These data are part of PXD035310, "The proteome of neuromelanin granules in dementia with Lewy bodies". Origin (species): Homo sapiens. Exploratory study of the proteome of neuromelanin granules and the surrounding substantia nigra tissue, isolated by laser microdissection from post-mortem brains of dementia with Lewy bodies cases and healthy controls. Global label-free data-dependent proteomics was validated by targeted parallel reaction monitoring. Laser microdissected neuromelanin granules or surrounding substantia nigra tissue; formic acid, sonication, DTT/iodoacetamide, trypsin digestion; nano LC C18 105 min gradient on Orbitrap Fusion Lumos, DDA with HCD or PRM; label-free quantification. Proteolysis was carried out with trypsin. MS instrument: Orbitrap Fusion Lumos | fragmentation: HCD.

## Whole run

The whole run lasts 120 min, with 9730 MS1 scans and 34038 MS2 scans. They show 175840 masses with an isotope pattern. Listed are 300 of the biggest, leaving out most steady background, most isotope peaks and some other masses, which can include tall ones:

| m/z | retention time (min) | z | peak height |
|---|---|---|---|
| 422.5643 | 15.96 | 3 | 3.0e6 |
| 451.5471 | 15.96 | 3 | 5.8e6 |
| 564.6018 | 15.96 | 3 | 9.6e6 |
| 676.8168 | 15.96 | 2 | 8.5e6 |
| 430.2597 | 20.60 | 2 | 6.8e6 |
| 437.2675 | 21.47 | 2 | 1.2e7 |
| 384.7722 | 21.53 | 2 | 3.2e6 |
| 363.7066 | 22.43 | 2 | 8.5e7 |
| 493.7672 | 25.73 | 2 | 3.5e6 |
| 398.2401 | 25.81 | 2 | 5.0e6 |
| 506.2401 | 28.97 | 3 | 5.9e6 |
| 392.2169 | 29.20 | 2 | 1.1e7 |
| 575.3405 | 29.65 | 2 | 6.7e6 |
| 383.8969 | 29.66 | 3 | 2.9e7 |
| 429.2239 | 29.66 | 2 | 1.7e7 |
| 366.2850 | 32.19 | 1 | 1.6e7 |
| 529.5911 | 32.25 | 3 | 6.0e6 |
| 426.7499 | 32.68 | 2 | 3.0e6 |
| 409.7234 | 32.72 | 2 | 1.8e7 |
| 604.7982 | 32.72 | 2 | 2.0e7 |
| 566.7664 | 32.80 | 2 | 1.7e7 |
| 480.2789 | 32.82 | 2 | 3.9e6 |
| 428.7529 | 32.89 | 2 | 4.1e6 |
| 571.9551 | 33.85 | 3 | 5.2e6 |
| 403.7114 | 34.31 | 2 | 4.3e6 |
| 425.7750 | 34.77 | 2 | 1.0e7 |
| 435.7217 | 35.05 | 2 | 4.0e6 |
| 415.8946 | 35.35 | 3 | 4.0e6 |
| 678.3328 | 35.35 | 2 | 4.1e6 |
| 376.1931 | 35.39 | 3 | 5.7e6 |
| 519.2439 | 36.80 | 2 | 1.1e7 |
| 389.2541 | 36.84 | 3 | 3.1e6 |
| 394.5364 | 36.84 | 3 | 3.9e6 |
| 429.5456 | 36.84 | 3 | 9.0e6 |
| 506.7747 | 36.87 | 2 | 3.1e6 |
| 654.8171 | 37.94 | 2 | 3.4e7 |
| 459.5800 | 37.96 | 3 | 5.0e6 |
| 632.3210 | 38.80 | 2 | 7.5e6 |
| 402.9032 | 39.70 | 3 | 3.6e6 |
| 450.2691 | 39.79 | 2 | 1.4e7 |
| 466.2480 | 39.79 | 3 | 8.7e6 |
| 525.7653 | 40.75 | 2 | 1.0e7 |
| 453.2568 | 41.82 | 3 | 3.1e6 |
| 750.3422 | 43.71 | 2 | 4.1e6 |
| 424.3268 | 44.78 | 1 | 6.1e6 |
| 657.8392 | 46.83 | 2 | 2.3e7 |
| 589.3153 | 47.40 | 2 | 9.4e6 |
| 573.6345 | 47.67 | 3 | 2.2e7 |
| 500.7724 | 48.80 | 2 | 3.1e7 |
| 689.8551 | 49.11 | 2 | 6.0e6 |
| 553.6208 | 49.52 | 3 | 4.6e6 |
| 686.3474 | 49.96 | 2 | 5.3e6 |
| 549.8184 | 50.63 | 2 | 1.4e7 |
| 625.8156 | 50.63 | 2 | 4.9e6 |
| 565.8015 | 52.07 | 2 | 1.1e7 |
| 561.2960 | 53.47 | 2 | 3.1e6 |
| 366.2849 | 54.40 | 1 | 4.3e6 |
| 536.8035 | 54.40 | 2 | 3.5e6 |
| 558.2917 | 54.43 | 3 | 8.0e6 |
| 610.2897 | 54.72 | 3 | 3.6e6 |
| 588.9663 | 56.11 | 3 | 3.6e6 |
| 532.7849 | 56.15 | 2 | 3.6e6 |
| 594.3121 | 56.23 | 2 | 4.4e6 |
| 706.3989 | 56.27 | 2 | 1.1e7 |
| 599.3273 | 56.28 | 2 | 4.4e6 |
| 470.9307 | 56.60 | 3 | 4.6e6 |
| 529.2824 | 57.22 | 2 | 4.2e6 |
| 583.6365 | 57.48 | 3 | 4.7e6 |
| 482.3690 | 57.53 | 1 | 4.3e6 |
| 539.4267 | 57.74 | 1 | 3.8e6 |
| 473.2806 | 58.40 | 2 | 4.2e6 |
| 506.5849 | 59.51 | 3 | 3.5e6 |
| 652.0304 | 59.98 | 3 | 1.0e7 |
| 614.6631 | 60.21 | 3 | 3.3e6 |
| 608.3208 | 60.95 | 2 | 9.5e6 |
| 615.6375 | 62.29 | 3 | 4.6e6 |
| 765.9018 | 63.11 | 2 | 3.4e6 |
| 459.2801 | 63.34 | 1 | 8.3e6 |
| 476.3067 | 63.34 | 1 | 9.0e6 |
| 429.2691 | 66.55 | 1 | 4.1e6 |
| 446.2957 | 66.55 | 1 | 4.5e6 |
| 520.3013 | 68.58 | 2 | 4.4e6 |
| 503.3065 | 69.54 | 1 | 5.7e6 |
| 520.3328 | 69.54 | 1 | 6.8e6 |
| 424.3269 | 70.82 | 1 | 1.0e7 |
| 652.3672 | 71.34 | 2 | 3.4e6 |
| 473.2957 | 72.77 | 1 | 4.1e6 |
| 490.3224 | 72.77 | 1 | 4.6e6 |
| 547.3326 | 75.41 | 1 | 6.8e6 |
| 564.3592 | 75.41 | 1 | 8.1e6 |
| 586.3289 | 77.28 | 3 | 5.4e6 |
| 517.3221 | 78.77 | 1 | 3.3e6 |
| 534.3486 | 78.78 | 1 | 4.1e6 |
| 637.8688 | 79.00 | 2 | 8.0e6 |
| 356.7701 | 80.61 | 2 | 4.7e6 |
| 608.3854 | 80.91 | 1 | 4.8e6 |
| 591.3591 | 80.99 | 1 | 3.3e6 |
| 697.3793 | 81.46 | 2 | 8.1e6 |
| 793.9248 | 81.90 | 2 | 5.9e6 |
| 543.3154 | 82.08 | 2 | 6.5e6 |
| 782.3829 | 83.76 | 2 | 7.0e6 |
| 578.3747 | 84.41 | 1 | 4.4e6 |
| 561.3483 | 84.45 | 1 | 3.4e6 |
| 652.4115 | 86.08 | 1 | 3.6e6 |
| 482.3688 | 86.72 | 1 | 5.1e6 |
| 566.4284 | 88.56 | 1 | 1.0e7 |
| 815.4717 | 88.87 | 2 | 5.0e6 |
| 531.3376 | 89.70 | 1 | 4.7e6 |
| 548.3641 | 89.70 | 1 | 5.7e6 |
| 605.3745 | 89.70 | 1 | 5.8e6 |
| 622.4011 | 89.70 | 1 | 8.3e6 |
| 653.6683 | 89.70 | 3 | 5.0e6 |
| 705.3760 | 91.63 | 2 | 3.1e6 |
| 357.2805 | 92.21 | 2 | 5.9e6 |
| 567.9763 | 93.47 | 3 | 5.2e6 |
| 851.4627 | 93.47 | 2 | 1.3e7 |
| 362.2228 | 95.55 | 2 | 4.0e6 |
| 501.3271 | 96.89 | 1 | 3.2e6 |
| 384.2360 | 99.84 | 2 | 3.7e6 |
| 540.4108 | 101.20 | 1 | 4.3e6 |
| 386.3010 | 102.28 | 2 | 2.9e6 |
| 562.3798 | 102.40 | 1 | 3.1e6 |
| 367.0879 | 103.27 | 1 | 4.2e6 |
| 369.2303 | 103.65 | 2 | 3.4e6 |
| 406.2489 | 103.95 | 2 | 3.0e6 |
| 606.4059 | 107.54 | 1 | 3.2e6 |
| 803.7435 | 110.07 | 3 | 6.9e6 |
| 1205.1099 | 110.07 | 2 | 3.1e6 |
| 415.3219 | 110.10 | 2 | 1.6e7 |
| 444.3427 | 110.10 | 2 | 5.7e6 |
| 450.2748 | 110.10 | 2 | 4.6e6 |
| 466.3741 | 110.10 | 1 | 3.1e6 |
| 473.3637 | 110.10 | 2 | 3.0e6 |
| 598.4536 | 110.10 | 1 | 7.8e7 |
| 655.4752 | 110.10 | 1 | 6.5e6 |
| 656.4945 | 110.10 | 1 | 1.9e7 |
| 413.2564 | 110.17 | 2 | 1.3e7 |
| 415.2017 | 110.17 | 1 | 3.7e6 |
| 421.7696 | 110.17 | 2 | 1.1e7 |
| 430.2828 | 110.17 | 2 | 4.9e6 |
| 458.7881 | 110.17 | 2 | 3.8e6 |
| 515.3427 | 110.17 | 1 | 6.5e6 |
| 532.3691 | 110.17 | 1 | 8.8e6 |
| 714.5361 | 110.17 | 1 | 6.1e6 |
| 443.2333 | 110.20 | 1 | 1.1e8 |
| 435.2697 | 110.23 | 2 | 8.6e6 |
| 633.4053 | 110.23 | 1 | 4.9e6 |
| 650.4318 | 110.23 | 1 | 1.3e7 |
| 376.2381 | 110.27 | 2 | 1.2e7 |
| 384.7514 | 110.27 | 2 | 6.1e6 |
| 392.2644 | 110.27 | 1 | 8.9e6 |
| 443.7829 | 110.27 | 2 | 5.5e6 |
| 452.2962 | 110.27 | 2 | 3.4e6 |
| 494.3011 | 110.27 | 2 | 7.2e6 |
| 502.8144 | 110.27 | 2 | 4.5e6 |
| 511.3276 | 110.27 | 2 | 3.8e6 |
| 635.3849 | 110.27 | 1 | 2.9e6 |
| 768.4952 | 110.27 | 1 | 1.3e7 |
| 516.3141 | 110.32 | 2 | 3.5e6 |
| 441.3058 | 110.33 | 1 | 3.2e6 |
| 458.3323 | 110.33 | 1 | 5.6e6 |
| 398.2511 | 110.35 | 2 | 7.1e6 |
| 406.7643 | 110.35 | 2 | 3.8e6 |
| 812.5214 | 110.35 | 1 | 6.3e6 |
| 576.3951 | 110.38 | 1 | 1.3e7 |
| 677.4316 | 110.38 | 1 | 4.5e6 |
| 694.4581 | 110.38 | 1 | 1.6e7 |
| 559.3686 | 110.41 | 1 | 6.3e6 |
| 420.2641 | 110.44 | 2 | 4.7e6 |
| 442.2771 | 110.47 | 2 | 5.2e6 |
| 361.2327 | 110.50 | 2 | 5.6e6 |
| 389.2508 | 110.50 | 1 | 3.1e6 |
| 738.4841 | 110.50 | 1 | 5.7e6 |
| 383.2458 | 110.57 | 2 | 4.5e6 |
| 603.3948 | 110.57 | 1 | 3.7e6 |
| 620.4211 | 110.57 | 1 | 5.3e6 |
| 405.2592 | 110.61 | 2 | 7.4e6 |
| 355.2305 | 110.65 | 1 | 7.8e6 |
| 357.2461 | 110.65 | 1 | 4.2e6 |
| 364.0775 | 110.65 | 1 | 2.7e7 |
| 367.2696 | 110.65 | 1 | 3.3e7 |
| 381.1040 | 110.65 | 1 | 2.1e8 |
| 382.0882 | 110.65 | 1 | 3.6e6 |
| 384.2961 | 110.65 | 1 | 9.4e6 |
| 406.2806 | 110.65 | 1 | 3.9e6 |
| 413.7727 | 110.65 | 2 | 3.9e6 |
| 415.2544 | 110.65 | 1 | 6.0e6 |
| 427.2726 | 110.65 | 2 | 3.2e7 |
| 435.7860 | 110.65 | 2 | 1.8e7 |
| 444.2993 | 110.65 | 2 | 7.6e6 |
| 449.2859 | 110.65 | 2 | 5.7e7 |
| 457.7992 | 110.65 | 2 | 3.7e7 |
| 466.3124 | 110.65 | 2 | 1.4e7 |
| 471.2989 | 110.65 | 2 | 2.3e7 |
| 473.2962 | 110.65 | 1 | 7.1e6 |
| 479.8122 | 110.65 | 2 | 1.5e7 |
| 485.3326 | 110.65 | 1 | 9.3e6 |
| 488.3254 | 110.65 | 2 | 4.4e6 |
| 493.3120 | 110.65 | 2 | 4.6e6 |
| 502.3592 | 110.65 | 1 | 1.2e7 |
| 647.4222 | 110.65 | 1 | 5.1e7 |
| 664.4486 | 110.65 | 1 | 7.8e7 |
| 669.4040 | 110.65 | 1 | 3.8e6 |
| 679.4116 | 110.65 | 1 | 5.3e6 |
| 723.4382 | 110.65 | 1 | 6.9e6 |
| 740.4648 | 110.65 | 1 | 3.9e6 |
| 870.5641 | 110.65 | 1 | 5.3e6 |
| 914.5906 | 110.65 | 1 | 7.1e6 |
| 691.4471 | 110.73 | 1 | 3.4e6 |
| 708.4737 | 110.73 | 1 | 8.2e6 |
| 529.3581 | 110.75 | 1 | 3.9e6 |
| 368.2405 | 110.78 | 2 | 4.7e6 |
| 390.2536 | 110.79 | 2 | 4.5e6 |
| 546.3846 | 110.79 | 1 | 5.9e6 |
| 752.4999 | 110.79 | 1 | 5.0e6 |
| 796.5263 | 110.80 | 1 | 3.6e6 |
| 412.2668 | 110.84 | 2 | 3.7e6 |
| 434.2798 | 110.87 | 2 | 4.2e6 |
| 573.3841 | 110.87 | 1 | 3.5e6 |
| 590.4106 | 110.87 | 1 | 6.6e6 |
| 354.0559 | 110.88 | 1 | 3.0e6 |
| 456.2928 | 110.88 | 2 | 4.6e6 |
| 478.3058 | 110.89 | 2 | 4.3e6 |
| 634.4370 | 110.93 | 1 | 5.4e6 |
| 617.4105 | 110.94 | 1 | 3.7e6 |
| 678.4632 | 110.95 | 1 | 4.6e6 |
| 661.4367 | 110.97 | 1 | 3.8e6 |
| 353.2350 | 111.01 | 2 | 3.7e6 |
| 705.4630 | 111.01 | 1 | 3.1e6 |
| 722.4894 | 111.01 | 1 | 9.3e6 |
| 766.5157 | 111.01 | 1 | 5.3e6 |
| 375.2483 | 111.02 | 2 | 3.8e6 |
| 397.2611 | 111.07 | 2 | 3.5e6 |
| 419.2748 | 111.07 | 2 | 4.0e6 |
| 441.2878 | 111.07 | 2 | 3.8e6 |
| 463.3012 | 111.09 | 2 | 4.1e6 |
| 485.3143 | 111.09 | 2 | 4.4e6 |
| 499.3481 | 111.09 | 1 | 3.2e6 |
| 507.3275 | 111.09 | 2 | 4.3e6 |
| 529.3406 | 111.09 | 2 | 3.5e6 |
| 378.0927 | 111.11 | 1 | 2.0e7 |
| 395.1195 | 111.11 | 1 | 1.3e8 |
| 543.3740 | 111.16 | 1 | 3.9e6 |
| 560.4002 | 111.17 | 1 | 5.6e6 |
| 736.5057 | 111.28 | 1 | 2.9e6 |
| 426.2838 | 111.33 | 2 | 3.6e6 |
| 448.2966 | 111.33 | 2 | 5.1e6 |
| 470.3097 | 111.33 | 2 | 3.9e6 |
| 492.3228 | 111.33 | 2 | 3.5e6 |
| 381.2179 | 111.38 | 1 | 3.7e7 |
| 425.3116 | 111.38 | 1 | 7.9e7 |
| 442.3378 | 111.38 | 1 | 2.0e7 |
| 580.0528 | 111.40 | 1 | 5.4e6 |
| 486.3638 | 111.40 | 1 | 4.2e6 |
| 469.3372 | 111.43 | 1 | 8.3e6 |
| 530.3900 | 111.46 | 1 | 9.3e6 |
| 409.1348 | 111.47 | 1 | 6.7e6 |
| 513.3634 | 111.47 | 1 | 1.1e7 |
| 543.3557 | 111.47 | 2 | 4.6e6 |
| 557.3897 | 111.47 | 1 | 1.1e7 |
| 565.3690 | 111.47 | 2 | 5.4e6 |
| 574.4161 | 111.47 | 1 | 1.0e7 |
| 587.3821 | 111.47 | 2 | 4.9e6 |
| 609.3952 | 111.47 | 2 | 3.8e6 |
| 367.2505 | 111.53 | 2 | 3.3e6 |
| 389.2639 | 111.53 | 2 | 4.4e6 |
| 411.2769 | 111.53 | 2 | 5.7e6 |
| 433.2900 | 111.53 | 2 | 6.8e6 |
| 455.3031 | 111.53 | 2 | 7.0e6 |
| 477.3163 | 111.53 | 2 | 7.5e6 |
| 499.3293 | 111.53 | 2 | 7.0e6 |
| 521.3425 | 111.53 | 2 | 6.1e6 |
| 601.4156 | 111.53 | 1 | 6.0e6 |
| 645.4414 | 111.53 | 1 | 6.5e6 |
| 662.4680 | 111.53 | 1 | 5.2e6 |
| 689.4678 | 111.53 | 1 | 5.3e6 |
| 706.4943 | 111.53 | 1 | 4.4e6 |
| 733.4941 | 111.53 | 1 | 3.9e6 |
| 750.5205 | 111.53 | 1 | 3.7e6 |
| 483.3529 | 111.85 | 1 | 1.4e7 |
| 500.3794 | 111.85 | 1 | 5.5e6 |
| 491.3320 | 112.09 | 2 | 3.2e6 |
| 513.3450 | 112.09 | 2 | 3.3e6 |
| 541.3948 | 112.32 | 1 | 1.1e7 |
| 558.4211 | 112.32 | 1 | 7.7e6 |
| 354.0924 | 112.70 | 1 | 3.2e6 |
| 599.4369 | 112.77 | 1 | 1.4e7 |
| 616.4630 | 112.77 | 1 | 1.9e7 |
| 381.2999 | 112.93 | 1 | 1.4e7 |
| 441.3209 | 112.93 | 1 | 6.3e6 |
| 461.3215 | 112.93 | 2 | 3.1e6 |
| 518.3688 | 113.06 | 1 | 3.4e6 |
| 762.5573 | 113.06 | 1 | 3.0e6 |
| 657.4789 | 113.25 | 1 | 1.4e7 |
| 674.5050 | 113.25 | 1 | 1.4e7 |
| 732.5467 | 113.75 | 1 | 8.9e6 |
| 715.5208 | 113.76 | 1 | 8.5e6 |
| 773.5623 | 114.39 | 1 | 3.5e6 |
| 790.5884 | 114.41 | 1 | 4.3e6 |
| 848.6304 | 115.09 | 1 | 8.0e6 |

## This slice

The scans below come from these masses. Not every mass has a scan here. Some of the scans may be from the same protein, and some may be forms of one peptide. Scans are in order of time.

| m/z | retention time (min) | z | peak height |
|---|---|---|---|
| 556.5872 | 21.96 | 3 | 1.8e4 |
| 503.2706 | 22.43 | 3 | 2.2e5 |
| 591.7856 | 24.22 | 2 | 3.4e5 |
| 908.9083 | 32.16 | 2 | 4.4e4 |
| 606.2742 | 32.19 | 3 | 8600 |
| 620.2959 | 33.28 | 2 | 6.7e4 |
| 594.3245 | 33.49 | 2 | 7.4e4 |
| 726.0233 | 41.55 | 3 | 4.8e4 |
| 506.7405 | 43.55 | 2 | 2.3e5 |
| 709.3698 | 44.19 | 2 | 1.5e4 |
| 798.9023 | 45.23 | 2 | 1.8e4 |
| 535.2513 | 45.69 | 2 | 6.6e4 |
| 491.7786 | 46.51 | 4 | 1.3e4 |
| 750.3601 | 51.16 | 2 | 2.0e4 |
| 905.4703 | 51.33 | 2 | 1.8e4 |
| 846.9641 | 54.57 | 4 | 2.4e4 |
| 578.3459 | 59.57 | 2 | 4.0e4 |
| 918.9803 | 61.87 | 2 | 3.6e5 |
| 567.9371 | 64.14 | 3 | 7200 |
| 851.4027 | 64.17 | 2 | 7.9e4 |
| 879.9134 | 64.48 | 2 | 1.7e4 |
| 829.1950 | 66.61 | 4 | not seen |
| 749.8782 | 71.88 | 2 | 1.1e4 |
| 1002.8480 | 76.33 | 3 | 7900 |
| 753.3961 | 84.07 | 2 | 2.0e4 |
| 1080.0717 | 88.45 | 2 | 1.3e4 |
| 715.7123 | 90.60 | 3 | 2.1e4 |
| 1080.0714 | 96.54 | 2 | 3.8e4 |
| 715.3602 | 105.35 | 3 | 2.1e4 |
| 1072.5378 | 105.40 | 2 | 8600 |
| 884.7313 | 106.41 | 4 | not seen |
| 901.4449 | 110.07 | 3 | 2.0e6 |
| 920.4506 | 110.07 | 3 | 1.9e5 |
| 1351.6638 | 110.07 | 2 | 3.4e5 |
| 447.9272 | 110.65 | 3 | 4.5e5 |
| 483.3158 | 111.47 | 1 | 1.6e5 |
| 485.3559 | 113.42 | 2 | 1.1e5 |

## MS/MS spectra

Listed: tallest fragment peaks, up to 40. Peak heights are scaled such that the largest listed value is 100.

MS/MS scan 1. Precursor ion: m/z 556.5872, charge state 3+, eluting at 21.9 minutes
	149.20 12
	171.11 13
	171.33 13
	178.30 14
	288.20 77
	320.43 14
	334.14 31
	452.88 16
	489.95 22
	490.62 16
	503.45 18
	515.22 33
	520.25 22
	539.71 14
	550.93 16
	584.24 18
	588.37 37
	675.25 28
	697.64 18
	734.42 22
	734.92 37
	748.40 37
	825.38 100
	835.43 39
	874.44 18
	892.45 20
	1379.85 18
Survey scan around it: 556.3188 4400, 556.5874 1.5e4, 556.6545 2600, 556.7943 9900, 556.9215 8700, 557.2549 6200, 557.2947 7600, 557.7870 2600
Peak assignments: [(588.37, "y6"), (748.40, "y7"), (835.43, "y8"), (892.45, "y9"), (515.22, "b4"), (675.25, "b5"), (874.44, "y9-H2O")]
Proposed peptide: RQDDC[Carbamidomethyl]TGSC[Carbamidomethyl]SVALAK
Confidence in the match: 90%

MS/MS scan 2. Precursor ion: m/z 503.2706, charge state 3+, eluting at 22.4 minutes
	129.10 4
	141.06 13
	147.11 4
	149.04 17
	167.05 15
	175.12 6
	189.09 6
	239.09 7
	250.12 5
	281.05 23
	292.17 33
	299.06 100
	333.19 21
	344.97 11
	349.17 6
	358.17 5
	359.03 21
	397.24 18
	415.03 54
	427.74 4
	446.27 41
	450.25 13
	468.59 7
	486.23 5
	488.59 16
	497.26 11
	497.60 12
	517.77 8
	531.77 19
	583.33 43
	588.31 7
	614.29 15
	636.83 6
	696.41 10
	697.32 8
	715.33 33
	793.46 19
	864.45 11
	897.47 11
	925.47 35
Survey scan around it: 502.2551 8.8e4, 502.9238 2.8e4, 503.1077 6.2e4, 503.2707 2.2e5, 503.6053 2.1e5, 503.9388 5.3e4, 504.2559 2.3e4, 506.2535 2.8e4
Peak assignments: [(175.12, "y1"), (333.19, "y3"), (446.27, "y4"), (583.33, "y5"), (292.17, "y5²⁺"), (696.41, "y6"), (793.46, "y7"), (397.24, "y7²⁺"), (486.23, "b4"), (614.29, "b5"), (715.33, "b6"), (358.17, "b6²⁺"), (925.47, "b8"), (531.77, "b9²⁺"), (588.31, "b10²⁺"), (697.32, "b6-H2O"), (349.17, "b6-H2O²⁺"), (897.47, "a8"), (497.26, "parent-H2O³⁺"), (497.60, "parent-NH3³⁺")]
Proposed peptide: AREEQTPLHIASR
Confidence in the match: 99%

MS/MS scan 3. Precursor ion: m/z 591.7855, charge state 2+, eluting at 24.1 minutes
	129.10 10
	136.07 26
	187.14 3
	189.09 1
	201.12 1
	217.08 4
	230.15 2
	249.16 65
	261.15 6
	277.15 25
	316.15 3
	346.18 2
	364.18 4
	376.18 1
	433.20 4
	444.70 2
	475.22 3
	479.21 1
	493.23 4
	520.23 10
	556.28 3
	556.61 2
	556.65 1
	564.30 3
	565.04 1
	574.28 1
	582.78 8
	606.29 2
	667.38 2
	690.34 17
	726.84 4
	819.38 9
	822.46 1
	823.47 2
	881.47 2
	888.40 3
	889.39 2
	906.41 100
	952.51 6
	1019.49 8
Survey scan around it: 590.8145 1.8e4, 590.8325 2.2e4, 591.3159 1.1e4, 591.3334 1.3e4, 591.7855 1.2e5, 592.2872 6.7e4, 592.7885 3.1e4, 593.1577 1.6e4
Peak assignments: [(261.15, "y2"), (376.18, "y3"), (433.20, "y4"), (520.23, "y5"), (690.34, "y7"), (819.38, "y8"), (906.41, "y9"), (1019.49, "y10"), (277.15, "b2"), (364.18, "b3"), (493.23, "b4"), (129.10, "y1-H2O"), (888.40, "y9-H2O"), (444.70, "y9-H2O²⁺"), (346.18, "b3-H2O"), (475.22, "b4-H2O"), (574.28, "b5-H2O"), (249.16, "a2"), (582.78, "parent-H2O²⁺"), (189.09, "int SE-CO"), (201.12, "int LS"), (217.08, "int SE"), (316.15, "int SEV"), (136.07, "imm Y")]
Proposed peptide: YLSEVASGDNK
Confidence in the match: 99%

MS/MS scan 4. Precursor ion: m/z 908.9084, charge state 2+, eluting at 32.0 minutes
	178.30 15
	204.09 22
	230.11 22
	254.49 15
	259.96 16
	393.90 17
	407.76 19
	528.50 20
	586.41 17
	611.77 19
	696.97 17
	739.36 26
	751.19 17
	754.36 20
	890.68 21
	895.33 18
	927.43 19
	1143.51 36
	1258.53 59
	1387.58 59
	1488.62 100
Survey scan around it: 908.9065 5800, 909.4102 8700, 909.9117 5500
Peak assignments: [(739.36, "y6"), (927.43, "y8"), (1143.51, "y10"), (1258.53, "y11"), (1387.58, "y12"), (1488.62, "y13"), (230.11, "b3")]
Proposed peptide: GATVTEDSETSTESFQK
Confidence in the match: 90%

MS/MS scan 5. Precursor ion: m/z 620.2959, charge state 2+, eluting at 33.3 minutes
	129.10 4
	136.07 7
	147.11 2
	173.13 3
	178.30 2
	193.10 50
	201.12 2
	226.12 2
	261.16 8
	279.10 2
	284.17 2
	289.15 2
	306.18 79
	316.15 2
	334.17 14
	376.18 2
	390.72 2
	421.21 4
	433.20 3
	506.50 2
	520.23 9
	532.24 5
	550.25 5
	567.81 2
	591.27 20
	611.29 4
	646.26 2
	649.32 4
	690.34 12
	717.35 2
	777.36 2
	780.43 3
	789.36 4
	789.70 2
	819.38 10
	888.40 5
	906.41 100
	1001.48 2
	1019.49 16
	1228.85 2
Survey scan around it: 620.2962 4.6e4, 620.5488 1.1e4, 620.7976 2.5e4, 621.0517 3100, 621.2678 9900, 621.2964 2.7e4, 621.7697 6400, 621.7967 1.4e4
Against scan 3, this peptide measures about 57.02 Da heavier. The peaks in common include that scan's y2, y3, y4, y5, y7, y8, y9 and y10. Moved by the same mass: scan 3's b2 to 334.17, b3 to 421.21, b4 to 550.25.
Peak assignments: [(147.11, "y1"), (261.16, "y2"), (376.18, "y3"), (433.20, "y4"), (520.23, "y5"), (591.27, "y6"), (690.34, "y7"), (819.38, "y8"), (906.41, "y9"), (1019.49, "y10"), (334.17, "b2"), (421.21, "b3"), (550.25, "b4"), (649.32, "b5"), (129.10, "y1-H2O"), (888.40, "y9-H2O"), (1001.48, "y10-H2O"), (532.24, "b4-H2O"), (193.10, "a1"), (306.18, "a2"), (611.29, "parent-H2O²⁺"), (173.13, "int LS-CO"), (201.12, "int LS"), (316.15, "int SEV"), (136.07, "imm Y")]
Proposed peptide: [Carbamidomethyl]-YLSEVASGDNK
Confidence in the match: 85%

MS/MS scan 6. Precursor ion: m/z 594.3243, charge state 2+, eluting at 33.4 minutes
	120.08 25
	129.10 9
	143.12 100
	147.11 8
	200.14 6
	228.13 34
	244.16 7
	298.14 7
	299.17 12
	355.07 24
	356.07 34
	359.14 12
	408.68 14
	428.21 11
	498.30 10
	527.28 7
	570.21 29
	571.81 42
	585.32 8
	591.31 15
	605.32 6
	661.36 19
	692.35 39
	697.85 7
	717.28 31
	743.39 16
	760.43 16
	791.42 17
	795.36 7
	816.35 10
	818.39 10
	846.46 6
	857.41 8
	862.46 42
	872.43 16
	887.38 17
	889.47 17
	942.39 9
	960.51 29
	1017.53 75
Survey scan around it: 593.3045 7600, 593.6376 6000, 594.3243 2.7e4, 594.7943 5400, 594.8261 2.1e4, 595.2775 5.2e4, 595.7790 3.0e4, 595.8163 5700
Peak assignments: [(147.11, "y1"), (498.30, "y4"), (661.36, "y5"), (760.43, "y6"), (889.47, "y7"), (960.51, "y8"), (1017.53, "y9"), (228.13, "b2"), (299.17, "b3"), (428.21, "b4"), (527.28, "b5"), (129.10, "y1-H2O"), (143.12, "a1"), (200.14, "a2"), (585.32, "parent-H2O²⁺")]
Proposed peptide: [Carbamidomethyl]-LGAEVYHTLK
Confidence in the match: 80%

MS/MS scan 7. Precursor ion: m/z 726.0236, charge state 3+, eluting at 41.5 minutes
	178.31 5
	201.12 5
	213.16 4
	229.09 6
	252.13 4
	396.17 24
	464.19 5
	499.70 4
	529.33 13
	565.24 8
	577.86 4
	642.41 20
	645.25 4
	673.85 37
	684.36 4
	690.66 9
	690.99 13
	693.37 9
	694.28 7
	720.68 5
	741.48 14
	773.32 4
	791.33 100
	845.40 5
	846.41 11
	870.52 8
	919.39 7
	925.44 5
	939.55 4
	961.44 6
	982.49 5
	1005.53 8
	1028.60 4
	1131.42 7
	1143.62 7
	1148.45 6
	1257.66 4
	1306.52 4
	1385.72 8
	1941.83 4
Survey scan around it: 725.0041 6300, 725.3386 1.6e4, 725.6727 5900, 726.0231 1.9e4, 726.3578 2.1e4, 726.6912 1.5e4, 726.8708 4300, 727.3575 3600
Peak assignments: [(464.19, "y3"), (565.24, "y4"), (694.28, "y5"), (791.33, "y6"), (396.17, "y6²⁺"), (919.39, "y7"), (1148.45, "y9"), (1306.52, "y11"), (529.33, "b5"), (642.41, "b6"), (741.48, "b7"), (870.52, "b8"), (1028.60, "b10"), (1143.62, "b11"), (1257.66, "b12"), (1385.72, "b13"), (693.37, "b13²⁺"), (773.32, "y6-H2O"), (1131.42, "y9-NH3"), (645.25, "y11-NH3²⁺"), (939.55, "b9-H2O"), (684.36, "b13-H2O²⁺"), (201.12, "int SL"), (213.16, "int LV")]
Proposed peptide: KTSLVIVESADNQPETC[Carbamidomethyl]ER
Confidence in the match: 99%

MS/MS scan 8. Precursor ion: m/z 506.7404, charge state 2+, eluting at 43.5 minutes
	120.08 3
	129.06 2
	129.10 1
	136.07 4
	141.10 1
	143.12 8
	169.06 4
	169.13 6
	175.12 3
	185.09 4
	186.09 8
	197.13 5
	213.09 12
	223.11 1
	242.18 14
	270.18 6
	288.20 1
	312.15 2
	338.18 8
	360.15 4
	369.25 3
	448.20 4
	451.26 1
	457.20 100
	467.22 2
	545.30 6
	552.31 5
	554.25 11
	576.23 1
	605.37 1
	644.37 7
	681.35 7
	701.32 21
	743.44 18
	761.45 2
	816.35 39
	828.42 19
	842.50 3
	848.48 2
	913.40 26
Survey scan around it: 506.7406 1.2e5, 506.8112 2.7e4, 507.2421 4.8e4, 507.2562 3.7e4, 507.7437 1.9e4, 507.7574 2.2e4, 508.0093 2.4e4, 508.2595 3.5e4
Peak assignments: [(175.12, "y1"), (338.18, "y2"), (467.22, "y3"), (554.25, "y4"), (701.32, "y5"), (816.35, "y6"), (913.40, "y7"), (457.20, "y7²⁺"), (197.13, "b2"), (312.15, "b3"), (448.20, "y7-H2O²⁺"), (169.13, "a2"), (185.09, "int PD-CO"), (213.09, "int PD"), (360.15, "int PDF"), (576.23, "int PDFSE"), (120.08, "imm F"), (136.07, "imm Y")]
Proposed peptide: VPDFSEYR
Confidence in the match: 99%

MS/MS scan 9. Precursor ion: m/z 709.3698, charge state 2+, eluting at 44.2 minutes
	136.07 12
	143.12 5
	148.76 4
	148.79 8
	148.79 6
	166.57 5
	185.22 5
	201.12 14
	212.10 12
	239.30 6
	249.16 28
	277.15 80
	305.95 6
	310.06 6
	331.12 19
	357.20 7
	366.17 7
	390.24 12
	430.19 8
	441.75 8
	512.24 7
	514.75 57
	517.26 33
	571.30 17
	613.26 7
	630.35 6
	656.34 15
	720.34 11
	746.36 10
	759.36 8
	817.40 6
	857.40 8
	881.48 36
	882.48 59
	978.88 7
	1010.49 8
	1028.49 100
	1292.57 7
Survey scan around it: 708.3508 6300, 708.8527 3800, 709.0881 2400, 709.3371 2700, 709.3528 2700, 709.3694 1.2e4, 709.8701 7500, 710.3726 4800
Peak assignments: [(517.26, "y4"), (746.36, "y6"), (817.40, "y7"), (1028.49, "y9"), (514.75, "y9²⁺"), (571.30, "y10²⁺"), (277.15, "b2"), (390.24, "b3"), (1010.49, "y9-H2O"), (249.16, "a2"), (212.10, "int PN"), (512.24, "int PNATQ"), (136.07, "imm Y")]
Proposed peptide: YLIPNATQPE[Carbamidomethyl]SK
Confidence in the match: 35%

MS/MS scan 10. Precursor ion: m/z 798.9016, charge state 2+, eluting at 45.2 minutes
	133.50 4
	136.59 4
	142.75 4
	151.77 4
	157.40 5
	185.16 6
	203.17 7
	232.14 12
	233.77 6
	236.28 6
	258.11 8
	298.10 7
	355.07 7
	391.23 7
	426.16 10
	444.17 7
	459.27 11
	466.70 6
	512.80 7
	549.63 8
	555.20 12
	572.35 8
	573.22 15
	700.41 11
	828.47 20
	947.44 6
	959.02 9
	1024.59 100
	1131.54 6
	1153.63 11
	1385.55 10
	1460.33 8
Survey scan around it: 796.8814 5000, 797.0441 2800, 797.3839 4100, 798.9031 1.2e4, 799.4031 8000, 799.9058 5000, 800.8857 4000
Peak assignments: [(232.14, "y2"), (459.27, "y5"), (572.35, "y6"), (700.41, "y7"), (828.47, "y8"), (1024.59, "y10"), (512.80, "y10²⁺"), (1153.63, "y11"), (444.17, "b4"), (573.22, "b5"), (298.10, "b3-H2O"), (426.16, "b4-H2O"), (555.20, "b5-H2O"), (258.11, "int EQ")]
Proposed peptide: EGEQEPVQQLGAVGR
Confidence in the match: 99%

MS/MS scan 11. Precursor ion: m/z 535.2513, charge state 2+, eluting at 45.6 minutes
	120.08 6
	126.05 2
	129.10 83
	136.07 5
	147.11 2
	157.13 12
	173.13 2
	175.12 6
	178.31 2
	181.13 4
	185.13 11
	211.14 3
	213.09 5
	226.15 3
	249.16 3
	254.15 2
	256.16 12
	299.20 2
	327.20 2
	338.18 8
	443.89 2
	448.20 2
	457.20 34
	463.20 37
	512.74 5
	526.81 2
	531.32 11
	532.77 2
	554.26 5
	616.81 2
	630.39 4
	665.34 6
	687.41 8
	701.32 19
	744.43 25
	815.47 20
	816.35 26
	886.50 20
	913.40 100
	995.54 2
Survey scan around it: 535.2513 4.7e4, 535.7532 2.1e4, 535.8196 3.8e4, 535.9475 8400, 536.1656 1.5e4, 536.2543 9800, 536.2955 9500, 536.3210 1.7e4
Against scan 8, the neutral mass is about 57.02 Da heavier. The peaks in common include that scan's y1, y2, y4, y5, y6, y7 and y7²⁺. Shifted by that mass: scan 8's b2 to 254.15.
Peak assignments: [(175.12, "y1"), (338.18, "y2"), (554.26, "y4"), (701.32, "y5"), (816.35, "y6"), (913.40, "y7"), (457.20, "y7²⁺"), (254.15, "b2"), (448.20, "y7-H2O²⁺"), (129.10, "a1"), (226.15, "a2"), (213.09, "int PD"), (120.08, "imm F"), (136.07, "imm Y")]
Proposed peptide: [Carbamidomethyl]-VPDFSEYR
Confidence in the match: 85%

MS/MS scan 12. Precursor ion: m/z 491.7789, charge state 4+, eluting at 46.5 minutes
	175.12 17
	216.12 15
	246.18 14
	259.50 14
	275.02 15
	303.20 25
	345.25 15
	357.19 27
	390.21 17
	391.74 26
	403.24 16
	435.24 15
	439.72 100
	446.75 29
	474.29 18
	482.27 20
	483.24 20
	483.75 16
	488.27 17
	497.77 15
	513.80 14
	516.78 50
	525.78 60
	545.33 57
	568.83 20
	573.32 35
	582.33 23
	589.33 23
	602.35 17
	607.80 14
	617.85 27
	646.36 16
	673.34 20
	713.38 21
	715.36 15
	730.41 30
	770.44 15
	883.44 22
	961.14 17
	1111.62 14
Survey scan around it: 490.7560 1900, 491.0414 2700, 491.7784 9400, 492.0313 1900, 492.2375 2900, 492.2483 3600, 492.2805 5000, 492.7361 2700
Peak assignments: [(246.18, "y2"), (345.25, "y3"), (474.29, "y4"), (545.33, "y5"), (730.41, "y7"), (390.21, "b7²⁺"), (446.75, "b8²⁺"), (482.27, "b9²⁺"), (525.78, "b10²⁺"), (582.33, "b11²⁺"), (617.85, "b12²⁺"), (646.36, "b13²⁺"), (713.38, "y7-NH3"), (357.19, "y7-NH3²⁺"), (516.78, "b10-H2O²⁺"), (573.32, "b11-H2O²⁺")]
Proposed peptide: KGNTALH[Carbamidomethyl]IASLAGQAEVVK
Confidence in the match: 30%
Other candidates: [Carbamidomethyl]-KGNTALHIASLAGQAEVVK (confidence 15%); K[Carbamidomethyl]GNTALHIASLAGQAEVVK (confidence 10%)
Localization is not certain.

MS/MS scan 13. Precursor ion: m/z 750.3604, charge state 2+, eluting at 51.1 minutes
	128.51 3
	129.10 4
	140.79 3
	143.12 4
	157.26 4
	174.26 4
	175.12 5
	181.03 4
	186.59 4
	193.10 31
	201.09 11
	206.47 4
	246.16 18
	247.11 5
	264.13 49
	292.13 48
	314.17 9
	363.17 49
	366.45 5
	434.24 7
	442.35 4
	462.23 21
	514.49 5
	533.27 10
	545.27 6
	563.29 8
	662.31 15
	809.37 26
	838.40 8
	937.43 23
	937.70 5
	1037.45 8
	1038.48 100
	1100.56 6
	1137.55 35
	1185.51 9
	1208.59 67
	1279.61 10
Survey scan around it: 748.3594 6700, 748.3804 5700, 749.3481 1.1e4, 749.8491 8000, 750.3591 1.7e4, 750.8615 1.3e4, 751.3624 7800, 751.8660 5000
Peak assignments: [(175.12, "y1"), (246.16, "y2"), (533.27, "y5"), (662.31, "y6"), (809.37, "y7"), (937.43, "y8"), (1137.55, "y10"), (1208.59, "y11"), (1279.61, "y12"), (292.13, "b2"), (363.17, "b3"), (462.23, "b4"), (563.29, "b5"), (838.40, "b7"), (1038.48, "b9"), (545.27, "b5-H2O"), (193.10, "a1"), (264.13, "a2"), (434.24, "a4"), (201.09, "int EA")]
Proposed peptide: [Carbamidomethyl]-YAAVTQFEATDAR
Confidence in the match: 80%

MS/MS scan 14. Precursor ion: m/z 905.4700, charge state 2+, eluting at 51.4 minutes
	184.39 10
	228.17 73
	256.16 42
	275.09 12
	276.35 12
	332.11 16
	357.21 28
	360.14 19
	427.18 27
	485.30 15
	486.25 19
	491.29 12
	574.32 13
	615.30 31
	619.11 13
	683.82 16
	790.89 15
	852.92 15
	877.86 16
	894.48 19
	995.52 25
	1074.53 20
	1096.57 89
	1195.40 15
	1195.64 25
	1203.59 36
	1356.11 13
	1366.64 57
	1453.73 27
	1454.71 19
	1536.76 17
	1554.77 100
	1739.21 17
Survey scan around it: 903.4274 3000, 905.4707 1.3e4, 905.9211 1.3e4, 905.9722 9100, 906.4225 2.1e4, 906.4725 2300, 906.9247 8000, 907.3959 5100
Peak assignments: [(894.48, "y8"), (995.52, "y9"), (1096.57, "y10"), (1195.64, "y11"), (1453.73, "y13"), (1554.77, "y14"), (256.16, "b2"), (357.21, "b3"), (486.25, "b4"), (615.30, "b5"), (1536.76, "y14-H2O"), (228.17, "a2"), (360.14, "int TEE")]
Proposed peptide: [Carbamidomethyl]-VVTEEVTTTTTTITEK
Confidence in the match: 35%

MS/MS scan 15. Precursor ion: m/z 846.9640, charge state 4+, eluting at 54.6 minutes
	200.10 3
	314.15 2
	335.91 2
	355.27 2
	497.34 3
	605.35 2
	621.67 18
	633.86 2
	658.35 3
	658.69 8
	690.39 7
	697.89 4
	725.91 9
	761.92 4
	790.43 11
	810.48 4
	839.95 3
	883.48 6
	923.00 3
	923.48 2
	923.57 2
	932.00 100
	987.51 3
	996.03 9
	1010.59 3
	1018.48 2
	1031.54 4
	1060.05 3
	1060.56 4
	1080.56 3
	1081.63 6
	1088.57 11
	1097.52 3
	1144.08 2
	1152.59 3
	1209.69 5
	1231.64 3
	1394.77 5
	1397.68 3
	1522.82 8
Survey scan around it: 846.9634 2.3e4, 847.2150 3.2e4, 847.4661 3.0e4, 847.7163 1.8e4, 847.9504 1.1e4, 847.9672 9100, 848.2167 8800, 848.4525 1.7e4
Peak assignments: [(690.39, "y13²⁺"), (725.91, "y14²⁺"), (839.95, "y16²⁺"), (883.48, "y17²⁺"), (932.00, "y18²⁺"), (621.67, "y18³⁺"), (996.03, "y19²⁺"), (1031.54, "y20²⁺"), (1060.05, "y21²⁺"), (1088.57, "y22²⁺"), (1152.59, "y23²⁺"), (1231.64, "y25²⁺"), (355.27, "b3"), (497.34, "b5"), (810.48, "b8"), (923.57, "b9"), (1010.59, "b10"), (1081.63, "b11"), (1209.69, "b12"), (605.35, "b12²⁺"), (633.86, "b13²⁺"), (1394.77, "b15"), (697.89, "b15²⁺"), (1522.82, "b16"), (761.92, "b16²⁺"), (923.00, "y18-H2O²⁺"), (987.51, "y19-NH3²⁺"), (1144.08, "y23-NH3²⁺"), (200.10, "int AQ"), (314.15, "int QGQ"), (1060.56, "y21²⁺ isotope")]
Proposed peptide: KILAAQGQLSAQGGAQPSVEAPAAPRPTATQLTR
Confidence in the match: 90%

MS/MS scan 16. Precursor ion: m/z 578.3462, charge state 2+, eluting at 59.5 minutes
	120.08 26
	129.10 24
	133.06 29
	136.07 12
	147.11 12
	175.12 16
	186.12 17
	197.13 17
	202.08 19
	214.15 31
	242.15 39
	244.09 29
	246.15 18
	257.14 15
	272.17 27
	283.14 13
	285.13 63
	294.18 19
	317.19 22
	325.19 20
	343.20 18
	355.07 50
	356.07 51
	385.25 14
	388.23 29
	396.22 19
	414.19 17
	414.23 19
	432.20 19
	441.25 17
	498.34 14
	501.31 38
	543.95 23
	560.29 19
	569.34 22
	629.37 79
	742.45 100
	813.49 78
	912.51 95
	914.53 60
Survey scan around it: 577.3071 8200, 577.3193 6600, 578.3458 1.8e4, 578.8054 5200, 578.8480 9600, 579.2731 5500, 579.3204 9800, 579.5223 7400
Peak assignments: [(175.12, "y1"), (246.15, "y2"), (317.19, "y3"), (388.23, "y4"), (501.31, "y5"), (629.37, "y6"), (742.45, "y7"), (813.49, "y8"), (914.53, "y9"), (242.15, "b3"), (343.20, "b4"), (414.23, "b5"), (325.19, "b4-H2O"), (396.22, "b5-H2O"), (214.15, "a3"), (569.34, "parent-H2O²⁺")]
Proposed peptide: AGLTALQLAAAR
Confidence in the match: 99%

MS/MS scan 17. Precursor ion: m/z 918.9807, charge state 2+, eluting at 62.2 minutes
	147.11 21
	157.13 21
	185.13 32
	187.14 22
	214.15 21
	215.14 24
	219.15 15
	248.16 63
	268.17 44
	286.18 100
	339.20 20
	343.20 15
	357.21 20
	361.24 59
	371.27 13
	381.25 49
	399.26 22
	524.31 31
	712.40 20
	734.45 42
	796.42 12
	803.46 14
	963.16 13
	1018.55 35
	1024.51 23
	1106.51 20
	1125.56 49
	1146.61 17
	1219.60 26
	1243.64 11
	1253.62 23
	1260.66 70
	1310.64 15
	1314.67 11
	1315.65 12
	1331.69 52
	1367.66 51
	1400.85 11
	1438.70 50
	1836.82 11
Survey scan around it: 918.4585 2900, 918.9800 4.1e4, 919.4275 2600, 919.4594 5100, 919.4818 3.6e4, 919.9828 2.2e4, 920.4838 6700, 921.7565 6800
Peak assignments: no ion series assigned
Proposed peptide: none found

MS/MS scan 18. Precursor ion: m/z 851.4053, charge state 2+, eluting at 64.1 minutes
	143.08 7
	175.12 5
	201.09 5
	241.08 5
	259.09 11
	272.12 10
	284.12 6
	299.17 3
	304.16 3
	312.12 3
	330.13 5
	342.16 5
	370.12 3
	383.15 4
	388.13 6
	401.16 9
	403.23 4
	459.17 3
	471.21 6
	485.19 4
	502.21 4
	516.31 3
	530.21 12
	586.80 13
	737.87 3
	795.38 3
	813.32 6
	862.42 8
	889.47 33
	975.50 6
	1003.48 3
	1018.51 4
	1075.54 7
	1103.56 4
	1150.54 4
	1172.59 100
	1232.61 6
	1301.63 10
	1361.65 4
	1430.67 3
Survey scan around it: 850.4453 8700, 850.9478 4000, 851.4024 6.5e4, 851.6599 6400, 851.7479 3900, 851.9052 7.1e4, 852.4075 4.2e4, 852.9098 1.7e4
Peak assignments: [(175.12, "y1"), (304.16, "y2"), (403.23, "y3"), (516.31, "y4"), (889.47, "y7"), (1018.51, "y8"), (1075.54, "y9"), (1172.59, "y10"), (586.80, "y10²⁺"), (1301.63, "y11"), (1430.67, "y12"), (143.08, "b2"), (272.12, "b3"), (401.16, "b4"), (530.21, "b5"), (813.32, "b8"), (383.15, "b4-H2O"), (502.21, "a5"), (201.09, "int AE"), (241.08, "int EE-H2O"), (259.09, "int EE"), (284.12, "int EPG"), (312.12, "int AEE-H2O"), (330.13, "int AEE"), (370.12, "int EEE-H2O"), (388.13, "int EEE"), (459.17, "int AEEE"), (485.19, "int EEEP")]
Proposed peptide: AAEEEPGEPFEIVER
Confidence in the match: 99%

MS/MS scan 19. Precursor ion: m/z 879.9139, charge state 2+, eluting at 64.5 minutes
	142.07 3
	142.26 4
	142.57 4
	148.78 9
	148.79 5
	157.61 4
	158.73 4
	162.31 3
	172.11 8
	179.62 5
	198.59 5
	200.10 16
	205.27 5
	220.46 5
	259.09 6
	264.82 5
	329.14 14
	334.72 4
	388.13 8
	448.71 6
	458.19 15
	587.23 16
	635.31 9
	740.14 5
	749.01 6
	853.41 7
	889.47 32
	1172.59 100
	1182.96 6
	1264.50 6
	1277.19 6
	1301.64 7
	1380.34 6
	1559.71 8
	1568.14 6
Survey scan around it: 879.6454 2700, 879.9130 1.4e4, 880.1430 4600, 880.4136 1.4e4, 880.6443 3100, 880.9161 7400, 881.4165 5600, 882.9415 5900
Peak assignments: [(889.47, "y7"), (1172.59, "y10"), (1301.64, "y11"), (1559.71, "y13"), (200.10, "b2"), (329.14, "b3"), (458.19, "b4"), (587.23, "b5"), (172.11, "a2"), (259.09, "int EE"), (388.13, "int EEE")]
Proposed peptide: [Carbamidomethyl]-AAEEEPGEPFEIVER
Confidence in the match: 40%

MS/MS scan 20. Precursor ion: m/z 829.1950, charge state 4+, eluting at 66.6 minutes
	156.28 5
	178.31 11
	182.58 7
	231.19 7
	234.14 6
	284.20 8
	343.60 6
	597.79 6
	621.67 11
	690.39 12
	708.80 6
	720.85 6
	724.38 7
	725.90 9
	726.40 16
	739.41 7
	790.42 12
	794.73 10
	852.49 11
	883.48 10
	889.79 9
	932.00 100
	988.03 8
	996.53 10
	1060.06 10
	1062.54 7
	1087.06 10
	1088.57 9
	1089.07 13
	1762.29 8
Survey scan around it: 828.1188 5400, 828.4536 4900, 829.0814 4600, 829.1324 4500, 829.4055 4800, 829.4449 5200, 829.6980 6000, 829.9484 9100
Peak assignments: [(690.39, "y13²⁺"), (725.90, "y14²⁺"), (790.42, "y15²⁺"), (883.48, "y17²⁺"), (932.00, "y18²⁺"), (621.67, "y18³⁺"), (1060.06, "y21²⁺"), (1088.57, "y22²⁺"), (284.20, "b2"), (739.41, "b7"), (852.49, "b8"), (1089.07, "y22²⁺ isotope")]
Proposed peptide: [Carbamidomethyl]-ILAAQGQLSAQGGAQPSVEAPAAPRPTATQLTR
Confidence in the match: 35%

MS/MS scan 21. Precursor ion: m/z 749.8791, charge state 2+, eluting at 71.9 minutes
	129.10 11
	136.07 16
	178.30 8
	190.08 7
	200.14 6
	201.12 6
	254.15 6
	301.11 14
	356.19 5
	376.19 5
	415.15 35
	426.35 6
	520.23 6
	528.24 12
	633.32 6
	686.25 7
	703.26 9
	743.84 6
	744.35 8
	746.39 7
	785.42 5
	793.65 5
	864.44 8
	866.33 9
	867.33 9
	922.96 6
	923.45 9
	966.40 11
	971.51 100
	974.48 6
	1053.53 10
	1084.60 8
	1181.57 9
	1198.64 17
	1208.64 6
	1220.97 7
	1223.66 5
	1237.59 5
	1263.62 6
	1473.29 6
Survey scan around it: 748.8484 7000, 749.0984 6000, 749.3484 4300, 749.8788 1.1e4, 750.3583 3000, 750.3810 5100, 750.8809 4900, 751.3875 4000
Peak assignments: [(520.23, "y4"), (633.32, "y5"), (971.51, "y8"), (1084.60, "y9"), (1198.64, "y10"), (301.11, "b2"), (415.15, "b3"), (528.24, "b4"), (1237.59, "b10"), (356.19, "int QNL")]
Proposed peptide: [Carbamidomethyl]-DQNLPQILEESR
Confidence in the match: 70%

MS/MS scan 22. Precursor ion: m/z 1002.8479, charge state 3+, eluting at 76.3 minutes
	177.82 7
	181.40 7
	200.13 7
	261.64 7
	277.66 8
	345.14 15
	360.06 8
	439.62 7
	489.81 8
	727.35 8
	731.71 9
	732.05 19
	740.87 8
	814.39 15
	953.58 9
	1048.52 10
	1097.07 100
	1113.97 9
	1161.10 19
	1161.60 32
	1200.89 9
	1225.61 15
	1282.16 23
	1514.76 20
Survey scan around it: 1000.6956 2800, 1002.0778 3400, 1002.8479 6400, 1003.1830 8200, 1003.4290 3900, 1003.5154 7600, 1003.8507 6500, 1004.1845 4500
Peak assignments: [(1514.76, "y16"), (1097.07, "y23²⁺"), (1161.10, "y25²⁺"), (1225.61, "y26²⁺"), (1282.16, "y27²⁺"), (345.14, "b3"), (814.39, "b8"), (1161.60, "y25²⁺ isotope")]
Proposed peptide: SQEVLEGAPPTLAQAPIGLSPHPEGGPGSGR
Confidence in the match: 60%

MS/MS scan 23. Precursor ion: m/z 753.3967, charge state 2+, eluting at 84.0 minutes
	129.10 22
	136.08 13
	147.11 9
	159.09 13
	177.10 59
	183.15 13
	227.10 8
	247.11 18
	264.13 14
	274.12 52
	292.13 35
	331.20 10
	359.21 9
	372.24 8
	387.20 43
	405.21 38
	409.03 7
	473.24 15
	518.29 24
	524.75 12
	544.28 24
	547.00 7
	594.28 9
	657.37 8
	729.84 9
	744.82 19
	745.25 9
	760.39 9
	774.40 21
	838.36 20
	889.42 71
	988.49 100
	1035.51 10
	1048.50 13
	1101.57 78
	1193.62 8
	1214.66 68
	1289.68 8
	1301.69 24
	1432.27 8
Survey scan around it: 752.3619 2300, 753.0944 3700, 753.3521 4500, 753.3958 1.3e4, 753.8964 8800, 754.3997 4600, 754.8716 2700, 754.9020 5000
Peak assignments: [(147.11, "y1"), (331.20, "y3"), (774.40, "y7"), (889.42, "y8"), (988.49, "y9"), (1101.57, "y10"), (1214.66, "y11"), (1301.69, "y12"), (292.13, "b2"), (405.21, "b3"), (518.29, "b4"), (129.10, "y1-H2O"), (274.12, "b2-H2O"), (387.20, "b3-H2O"), (177.10, "a1"), (264.13, "a2")]
Proposed peptide: [Carbamidomethyl]-FSLLVDSQLDSPK
Confidence in the match: 85%

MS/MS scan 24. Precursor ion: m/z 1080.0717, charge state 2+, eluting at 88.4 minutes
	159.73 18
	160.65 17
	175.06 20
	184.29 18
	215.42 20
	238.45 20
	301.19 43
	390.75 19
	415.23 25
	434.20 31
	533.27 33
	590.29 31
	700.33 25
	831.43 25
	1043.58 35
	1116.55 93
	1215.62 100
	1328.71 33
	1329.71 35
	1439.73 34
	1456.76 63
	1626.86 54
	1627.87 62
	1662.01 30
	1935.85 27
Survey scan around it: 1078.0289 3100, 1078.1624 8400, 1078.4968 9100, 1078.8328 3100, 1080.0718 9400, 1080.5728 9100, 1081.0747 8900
Peak assignments: no ion series assigned
Proposed peptide: unassigned

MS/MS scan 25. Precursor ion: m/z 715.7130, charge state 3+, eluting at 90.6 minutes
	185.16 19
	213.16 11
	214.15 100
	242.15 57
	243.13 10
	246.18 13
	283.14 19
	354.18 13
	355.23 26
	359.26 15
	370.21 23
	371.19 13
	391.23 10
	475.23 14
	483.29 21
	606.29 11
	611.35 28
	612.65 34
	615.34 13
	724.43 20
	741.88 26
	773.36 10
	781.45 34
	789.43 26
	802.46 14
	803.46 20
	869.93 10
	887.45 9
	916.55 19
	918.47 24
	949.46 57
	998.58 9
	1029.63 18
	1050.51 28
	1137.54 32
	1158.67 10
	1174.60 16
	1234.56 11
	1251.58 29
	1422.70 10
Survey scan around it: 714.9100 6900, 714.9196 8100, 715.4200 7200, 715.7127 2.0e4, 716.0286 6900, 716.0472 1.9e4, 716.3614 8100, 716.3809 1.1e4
Peak assignments: [(246.18, "y2"), (359.26, "y3"), (789.43, "y7"), (949.46, "y8"), (475.23, "y8²⁺"), (1050.51, "y9"), (1137.54, "y10"), (1251.58, "y11"), (242.15, "b2"), (355.23, "b3"), (483.29, "b4"), (611.35, "b5"), (724.43, "b6"), (781.45, "b7"), (1234.56, "y11-NH3"), (214.15, "a2"), (185.16, "int LV-CO"), (213.16, "int LV"), (370.21, "int LQQ")]
Proposed peptide: [Carbamidomethyl]-AILQQLGLNSTC[Carbamidomethyl]DDSILVK
Confidence in the match: 75%

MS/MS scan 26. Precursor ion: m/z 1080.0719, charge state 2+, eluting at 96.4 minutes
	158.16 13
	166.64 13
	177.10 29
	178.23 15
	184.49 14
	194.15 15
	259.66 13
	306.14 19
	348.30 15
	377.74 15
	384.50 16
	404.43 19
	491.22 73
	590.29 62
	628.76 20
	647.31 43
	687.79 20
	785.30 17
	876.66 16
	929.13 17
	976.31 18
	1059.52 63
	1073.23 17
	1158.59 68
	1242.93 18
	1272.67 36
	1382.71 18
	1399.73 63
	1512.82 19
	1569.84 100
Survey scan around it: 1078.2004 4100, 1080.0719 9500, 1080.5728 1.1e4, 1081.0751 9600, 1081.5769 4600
Peak assignments: [(1059.52, "y10"), (1158.59, "y11"), (1399.73, "y13"), (1512.82, "y14"), (1569.84, "y15"), (306.14, "b2"), (491.22, "b4"), (590.29, "b5"), (647.31, "b6"), (1382.71, "y13-NH3"), (177.10, "a1")]
Proposed peptide: [Carbamidomethyl]-FTANVGIQIVGDDLTVTNPK
Confidence in the match: 40%

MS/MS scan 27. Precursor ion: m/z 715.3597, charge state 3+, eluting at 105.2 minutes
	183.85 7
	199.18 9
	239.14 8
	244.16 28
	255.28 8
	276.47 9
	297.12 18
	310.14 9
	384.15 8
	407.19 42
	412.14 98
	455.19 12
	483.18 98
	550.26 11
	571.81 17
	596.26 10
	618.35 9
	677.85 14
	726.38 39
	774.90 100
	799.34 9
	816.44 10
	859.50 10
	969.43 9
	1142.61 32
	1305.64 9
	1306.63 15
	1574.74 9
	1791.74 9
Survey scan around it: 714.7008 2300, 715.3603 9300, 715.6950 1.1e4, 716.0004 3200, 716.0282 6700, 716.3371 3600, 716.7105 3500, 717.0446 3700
Peak assignments: [(244.16, "y2"), (618.35, "y5"), (859.50, "y7"), (1142.61, "y10"), (571.81, "y10²⁺"), (677.85, "y12²⁺"), (726.38, "y13²⁺"), (774.90, "y14²⁺"), (297.12, "b3"), (412.14, "b4"), (483.18, "b5"), (596.26, "b6"), (384.15, "a4"), (455.19, "a5"), (310.14, "int PPD"), (407.19, "int PPPD")]
Proposed peptide: [Gln->pyro-Glu]-QGQDAIPPPDPGEQIFNLPK
Confidence in the match: 99%

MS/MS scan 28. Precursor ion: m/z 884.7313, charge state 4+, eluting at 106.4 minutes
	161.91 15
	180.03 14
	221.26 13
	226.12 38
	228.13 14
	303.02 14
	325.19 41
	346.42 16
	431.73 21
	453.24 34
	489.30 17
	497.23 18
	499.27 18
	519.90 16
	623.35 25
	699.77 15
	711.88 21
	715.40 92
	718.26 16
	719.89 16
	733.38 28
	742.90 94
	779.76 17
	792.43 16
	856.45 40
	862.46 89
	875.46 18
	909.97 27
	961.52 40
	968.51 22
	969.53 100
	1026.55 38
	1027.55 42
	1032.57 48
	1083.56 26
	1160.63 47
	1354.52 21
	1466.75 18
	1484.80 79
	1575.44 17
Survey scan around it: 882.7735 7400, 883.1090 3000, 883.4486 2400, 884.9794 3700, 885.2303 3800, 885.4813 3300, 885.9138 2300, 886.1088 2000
Peak assignments: [(489.30, "y5"), (715.40, "y7"), (862.46, "y8"), (431.73, "y8²⁺"), (961.52, "y9"), (1032.57, "y10"), (1160.63, "y11"), (1484.80, "y14"), (742.90, "y14²⁺"), (792.43, "y15²⁺"), (856.45, "b7"), (969.53, "b8"), (1026.55, "b9"), (733.38, "b14²⁺"), (1027.55, "y20-NH3²⁺"), (968.51, "b19-NH3²⁺"), (226.12, "int PQ"), (228.13, "int NL"), (325.19, "int VPQ"), (453.24, "int PQVQ"), (623.35, "int PQVQAV")]
Proposed peptide: [Carbamidomethyl]-IKQDSNLIGPEGGVLSSTVVPQVQAVFPEGALTK
Confidence in the match: 20%
Other candidates: IK[Carbamidomethyl]QDSNLIGPEGGVLSSTVVPQVQAVFPEGALTK (confidence 5%)
Localization is not certain.

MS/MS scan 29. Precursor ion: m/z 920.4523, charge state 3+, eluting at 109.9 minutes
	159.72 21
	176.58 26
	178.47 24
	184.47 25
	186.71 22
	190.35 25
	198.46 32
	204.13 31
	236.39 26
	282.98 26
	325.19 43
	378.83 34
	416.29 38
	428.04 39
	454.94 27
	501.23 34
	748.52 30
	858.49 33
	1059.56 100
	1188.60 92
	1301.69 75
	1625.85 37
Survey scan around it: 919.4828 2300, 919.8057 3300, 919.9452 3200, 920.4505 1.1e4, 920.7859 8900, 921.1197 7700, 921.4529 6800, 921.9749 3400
Peak assignments: no ion series assigned
Proposed peptide: unknown

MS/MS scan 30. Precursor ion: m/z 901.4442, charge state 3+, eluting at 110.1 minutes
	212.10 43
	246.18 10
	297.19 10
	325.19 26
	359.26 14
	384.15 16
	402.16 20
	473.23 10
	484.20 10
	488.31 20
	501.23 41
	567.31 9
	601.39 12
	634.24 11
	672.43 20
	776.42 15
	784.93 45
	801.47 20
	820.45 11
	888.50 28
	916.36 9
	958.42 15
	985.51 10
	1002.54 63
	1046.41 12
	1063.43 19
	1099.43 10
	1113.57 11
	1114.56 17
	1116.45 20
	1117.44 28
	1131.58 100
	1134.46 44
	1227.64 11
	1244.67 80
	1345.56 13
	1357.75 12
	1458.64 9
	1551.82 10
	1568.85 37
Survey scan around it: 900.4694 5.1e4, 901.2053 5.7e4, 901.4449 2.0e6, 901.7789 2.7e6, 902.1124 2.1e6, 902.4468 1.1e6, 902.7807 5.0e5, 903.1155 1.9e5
Peak assignments: [(246.18, "y2"), (359.26, "y3"), (488.31, "y4"), (601.39, "y5"), (672.43, "y6"), (801.47, "y7"), (888.50, "y8"), (1002.54, "y9"), (1131.58, "y10"), (1244.67, "y11"), (1357.75, "y12"), (1568.85, "y14"), (784.93, "y14²⁺"), (820.45, "y15²⁺"), (402.16, "b4"), (501.23, "b5"), (916.36, "b10"), (1063.43, "b11"), (1134.46, "b12"), (1345.56, "b14"), (1458.64, "b15"), (985.51, "y9-NH3"), (1113.57, "y10-H2O"), (1114.56, "y10-NH3"), (1227.64, "y11-NH3"), (1551.82, "y14-NH3"), (776.42, "y14-NH3²⁺"), (384.15, "b4-H2O"), (484.20, "b5-NH3"), (1046.41, "b11-NH3"), (1116.45, "b12-H2O"), (1117.44, "b12-NH3"), (473.23, "a5"), (212.10, "int PN"), (325.19, "int PNI"), (567.31, "int PNILE")]
Proposed peptide: DATNVGDEGGFAPNILENSEALELVK
Confidence in the match: 99%

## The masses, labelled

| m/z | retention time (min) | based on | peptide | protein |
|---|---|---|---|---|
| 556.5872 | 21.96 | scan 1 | RQDDC[Carbamidomethyl]TGSC[Carbamidomethyl]SVALAK | ANK2 |
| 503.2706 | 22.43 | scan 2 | AREEQTPLHIASR | ANK2 |
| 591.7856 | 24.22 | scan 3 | YLSEVASGDNK | YWHAB |
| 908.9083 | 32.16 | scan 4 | GATVTEDSETSTESFQK | ANK2 |
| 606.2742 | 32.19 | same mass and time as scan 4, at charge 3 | GATVTEDSETSTESFQK | ANK2 |
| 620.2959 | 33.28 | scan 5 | [Carbamidomethyl]-YLSEVASGDNK | YWHAB |
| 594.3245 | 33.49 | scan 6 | [Carbamidomethyl]-LGAEVYHTLK (uncertain) | ENO2, if the peptide is right |
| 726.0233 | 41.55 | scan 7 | KTSLVIVESADNQPETC[Carbamidomethyl]ER | ANK2 |
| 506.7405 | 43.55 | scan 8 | VPDFSEYR | UQCRFS1 (or a close relative) |
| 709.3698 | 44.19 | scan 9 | YLIPNATQPE[Carbamidomethyl]SK (only a guess) | YWHAB, if the peptide is right |
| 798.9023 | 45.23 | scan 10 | EGEQEPVQQLGAVGR | IGSF1 |
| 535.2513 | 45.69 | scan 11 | [Carbamidomethyl]-VPDFSEYR | UQCRFS1 (or a close relative) |
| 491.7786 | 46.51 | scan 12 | KGNTALH[Carbamidomethyl]IASLAGQAEVVK (only a guess) | ANK2 (or a close relative), if the peptide is right |
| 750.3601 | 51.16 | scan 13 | [Carbamidomethyl]-YAAVTQFEATDAR (uncertain) | NPEPPS (or a close relative), if the peptide is right |
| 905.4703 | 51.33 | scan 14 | [Carbamidomethyl]-VVTEEVTTTTTTITEK (only a guess) | ANK2, if the peptide is right |
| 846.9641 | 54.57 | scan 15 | KILAAQGQLSAQGGAQPSVEAPAAPRPTATQLTR | SLC25A22 |
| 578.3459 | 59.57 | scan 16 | AGLTALQLAAAR | ANKRD63 |
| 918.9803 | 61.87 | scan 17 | not assigned | - |
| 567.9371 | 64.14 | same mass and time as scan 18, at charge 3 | AAEEEPGEPFEIVER | ANK2 |
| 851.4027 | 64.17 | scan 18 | AAEEEPGEPFEIVER | ANK2 |
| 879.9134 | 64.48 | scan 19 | [Carbamidomethyl]-AAEEEPGEPFEIVER (only a guess) | ANK2, if the peptide is right |
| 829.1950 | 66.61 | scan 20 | [Carbamidomethyl]-ILAAQGQLSAQGGAQPSVEAPAAPRPTATQLTR (only a guess) | SLC25A22, if the peptide is right |
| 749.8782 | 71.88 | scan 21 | [Carbamidomethyl]-DQNLPQILEESR (uncertain) | CNTNAP1, if the peptide is right |
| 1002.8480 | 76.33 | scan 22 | SQEVLEGAPPTLAQAPIGLSPHPEGGPGSGR (uncertain) | ANKRD63, if the peptide is right |
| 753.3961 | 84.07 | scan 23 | [Carbamidomethyl]-FSLLVDSQLDSPK | CNTNAP1 |
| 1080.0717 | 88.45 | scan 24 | not assigned | - |
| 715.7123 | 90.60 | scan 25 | [Carbamidomethyl]-AILQQLGLNSTC[Carbamidomethyl]DDSILVK (uncertain) | HK1, if the peptide is right |
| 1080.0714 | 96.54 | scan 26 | [Carbamidomethyl]-FTANVGIQIVGDDLTVTNPK (only a guess) | ENO2, if the peptide is right |
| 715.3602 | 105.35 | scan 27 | [Gln->pyro-Glu]-QGQDAIPPPDPGEQIFNLPK | MAPRE2 |
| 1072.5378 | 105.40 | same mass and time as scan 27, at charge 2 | [Gln->pyro-Glu]-QGQDAIPPPDPGEQIFNLPK | MAPRE2 |
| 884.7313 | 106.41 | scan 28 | [Carbamidomethyl]-IKQDSNLIGPEGGVLSSTVVPQVQAVFPEGALTK (only a guess) | ANK2, if the peptide is right |
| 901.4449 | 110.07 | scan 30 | DATNVGDEGGFAPNILENSEALELVK | ENO2 |
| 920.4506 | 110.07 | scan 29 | not assigned | - |
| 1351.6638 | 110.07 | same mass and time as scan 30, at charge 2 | DATNVGDEGGFAPNILENSEALELVK | ENO2 |
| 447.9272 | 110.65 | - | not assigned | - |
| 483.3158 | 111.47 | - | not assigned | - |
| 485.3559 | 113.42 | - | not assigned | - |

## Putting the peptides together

- Scans 1, 2, 4, 7 and 18: 5 peptides of Ankyrin-2 (ANK2, Q01484). These scans cover residues 494-506, 1540-1554, 2293-2309, 2323-2337 and 3843-3861 of its 3957 residues. Scans 12, 14, 19 and 28 may belong here too.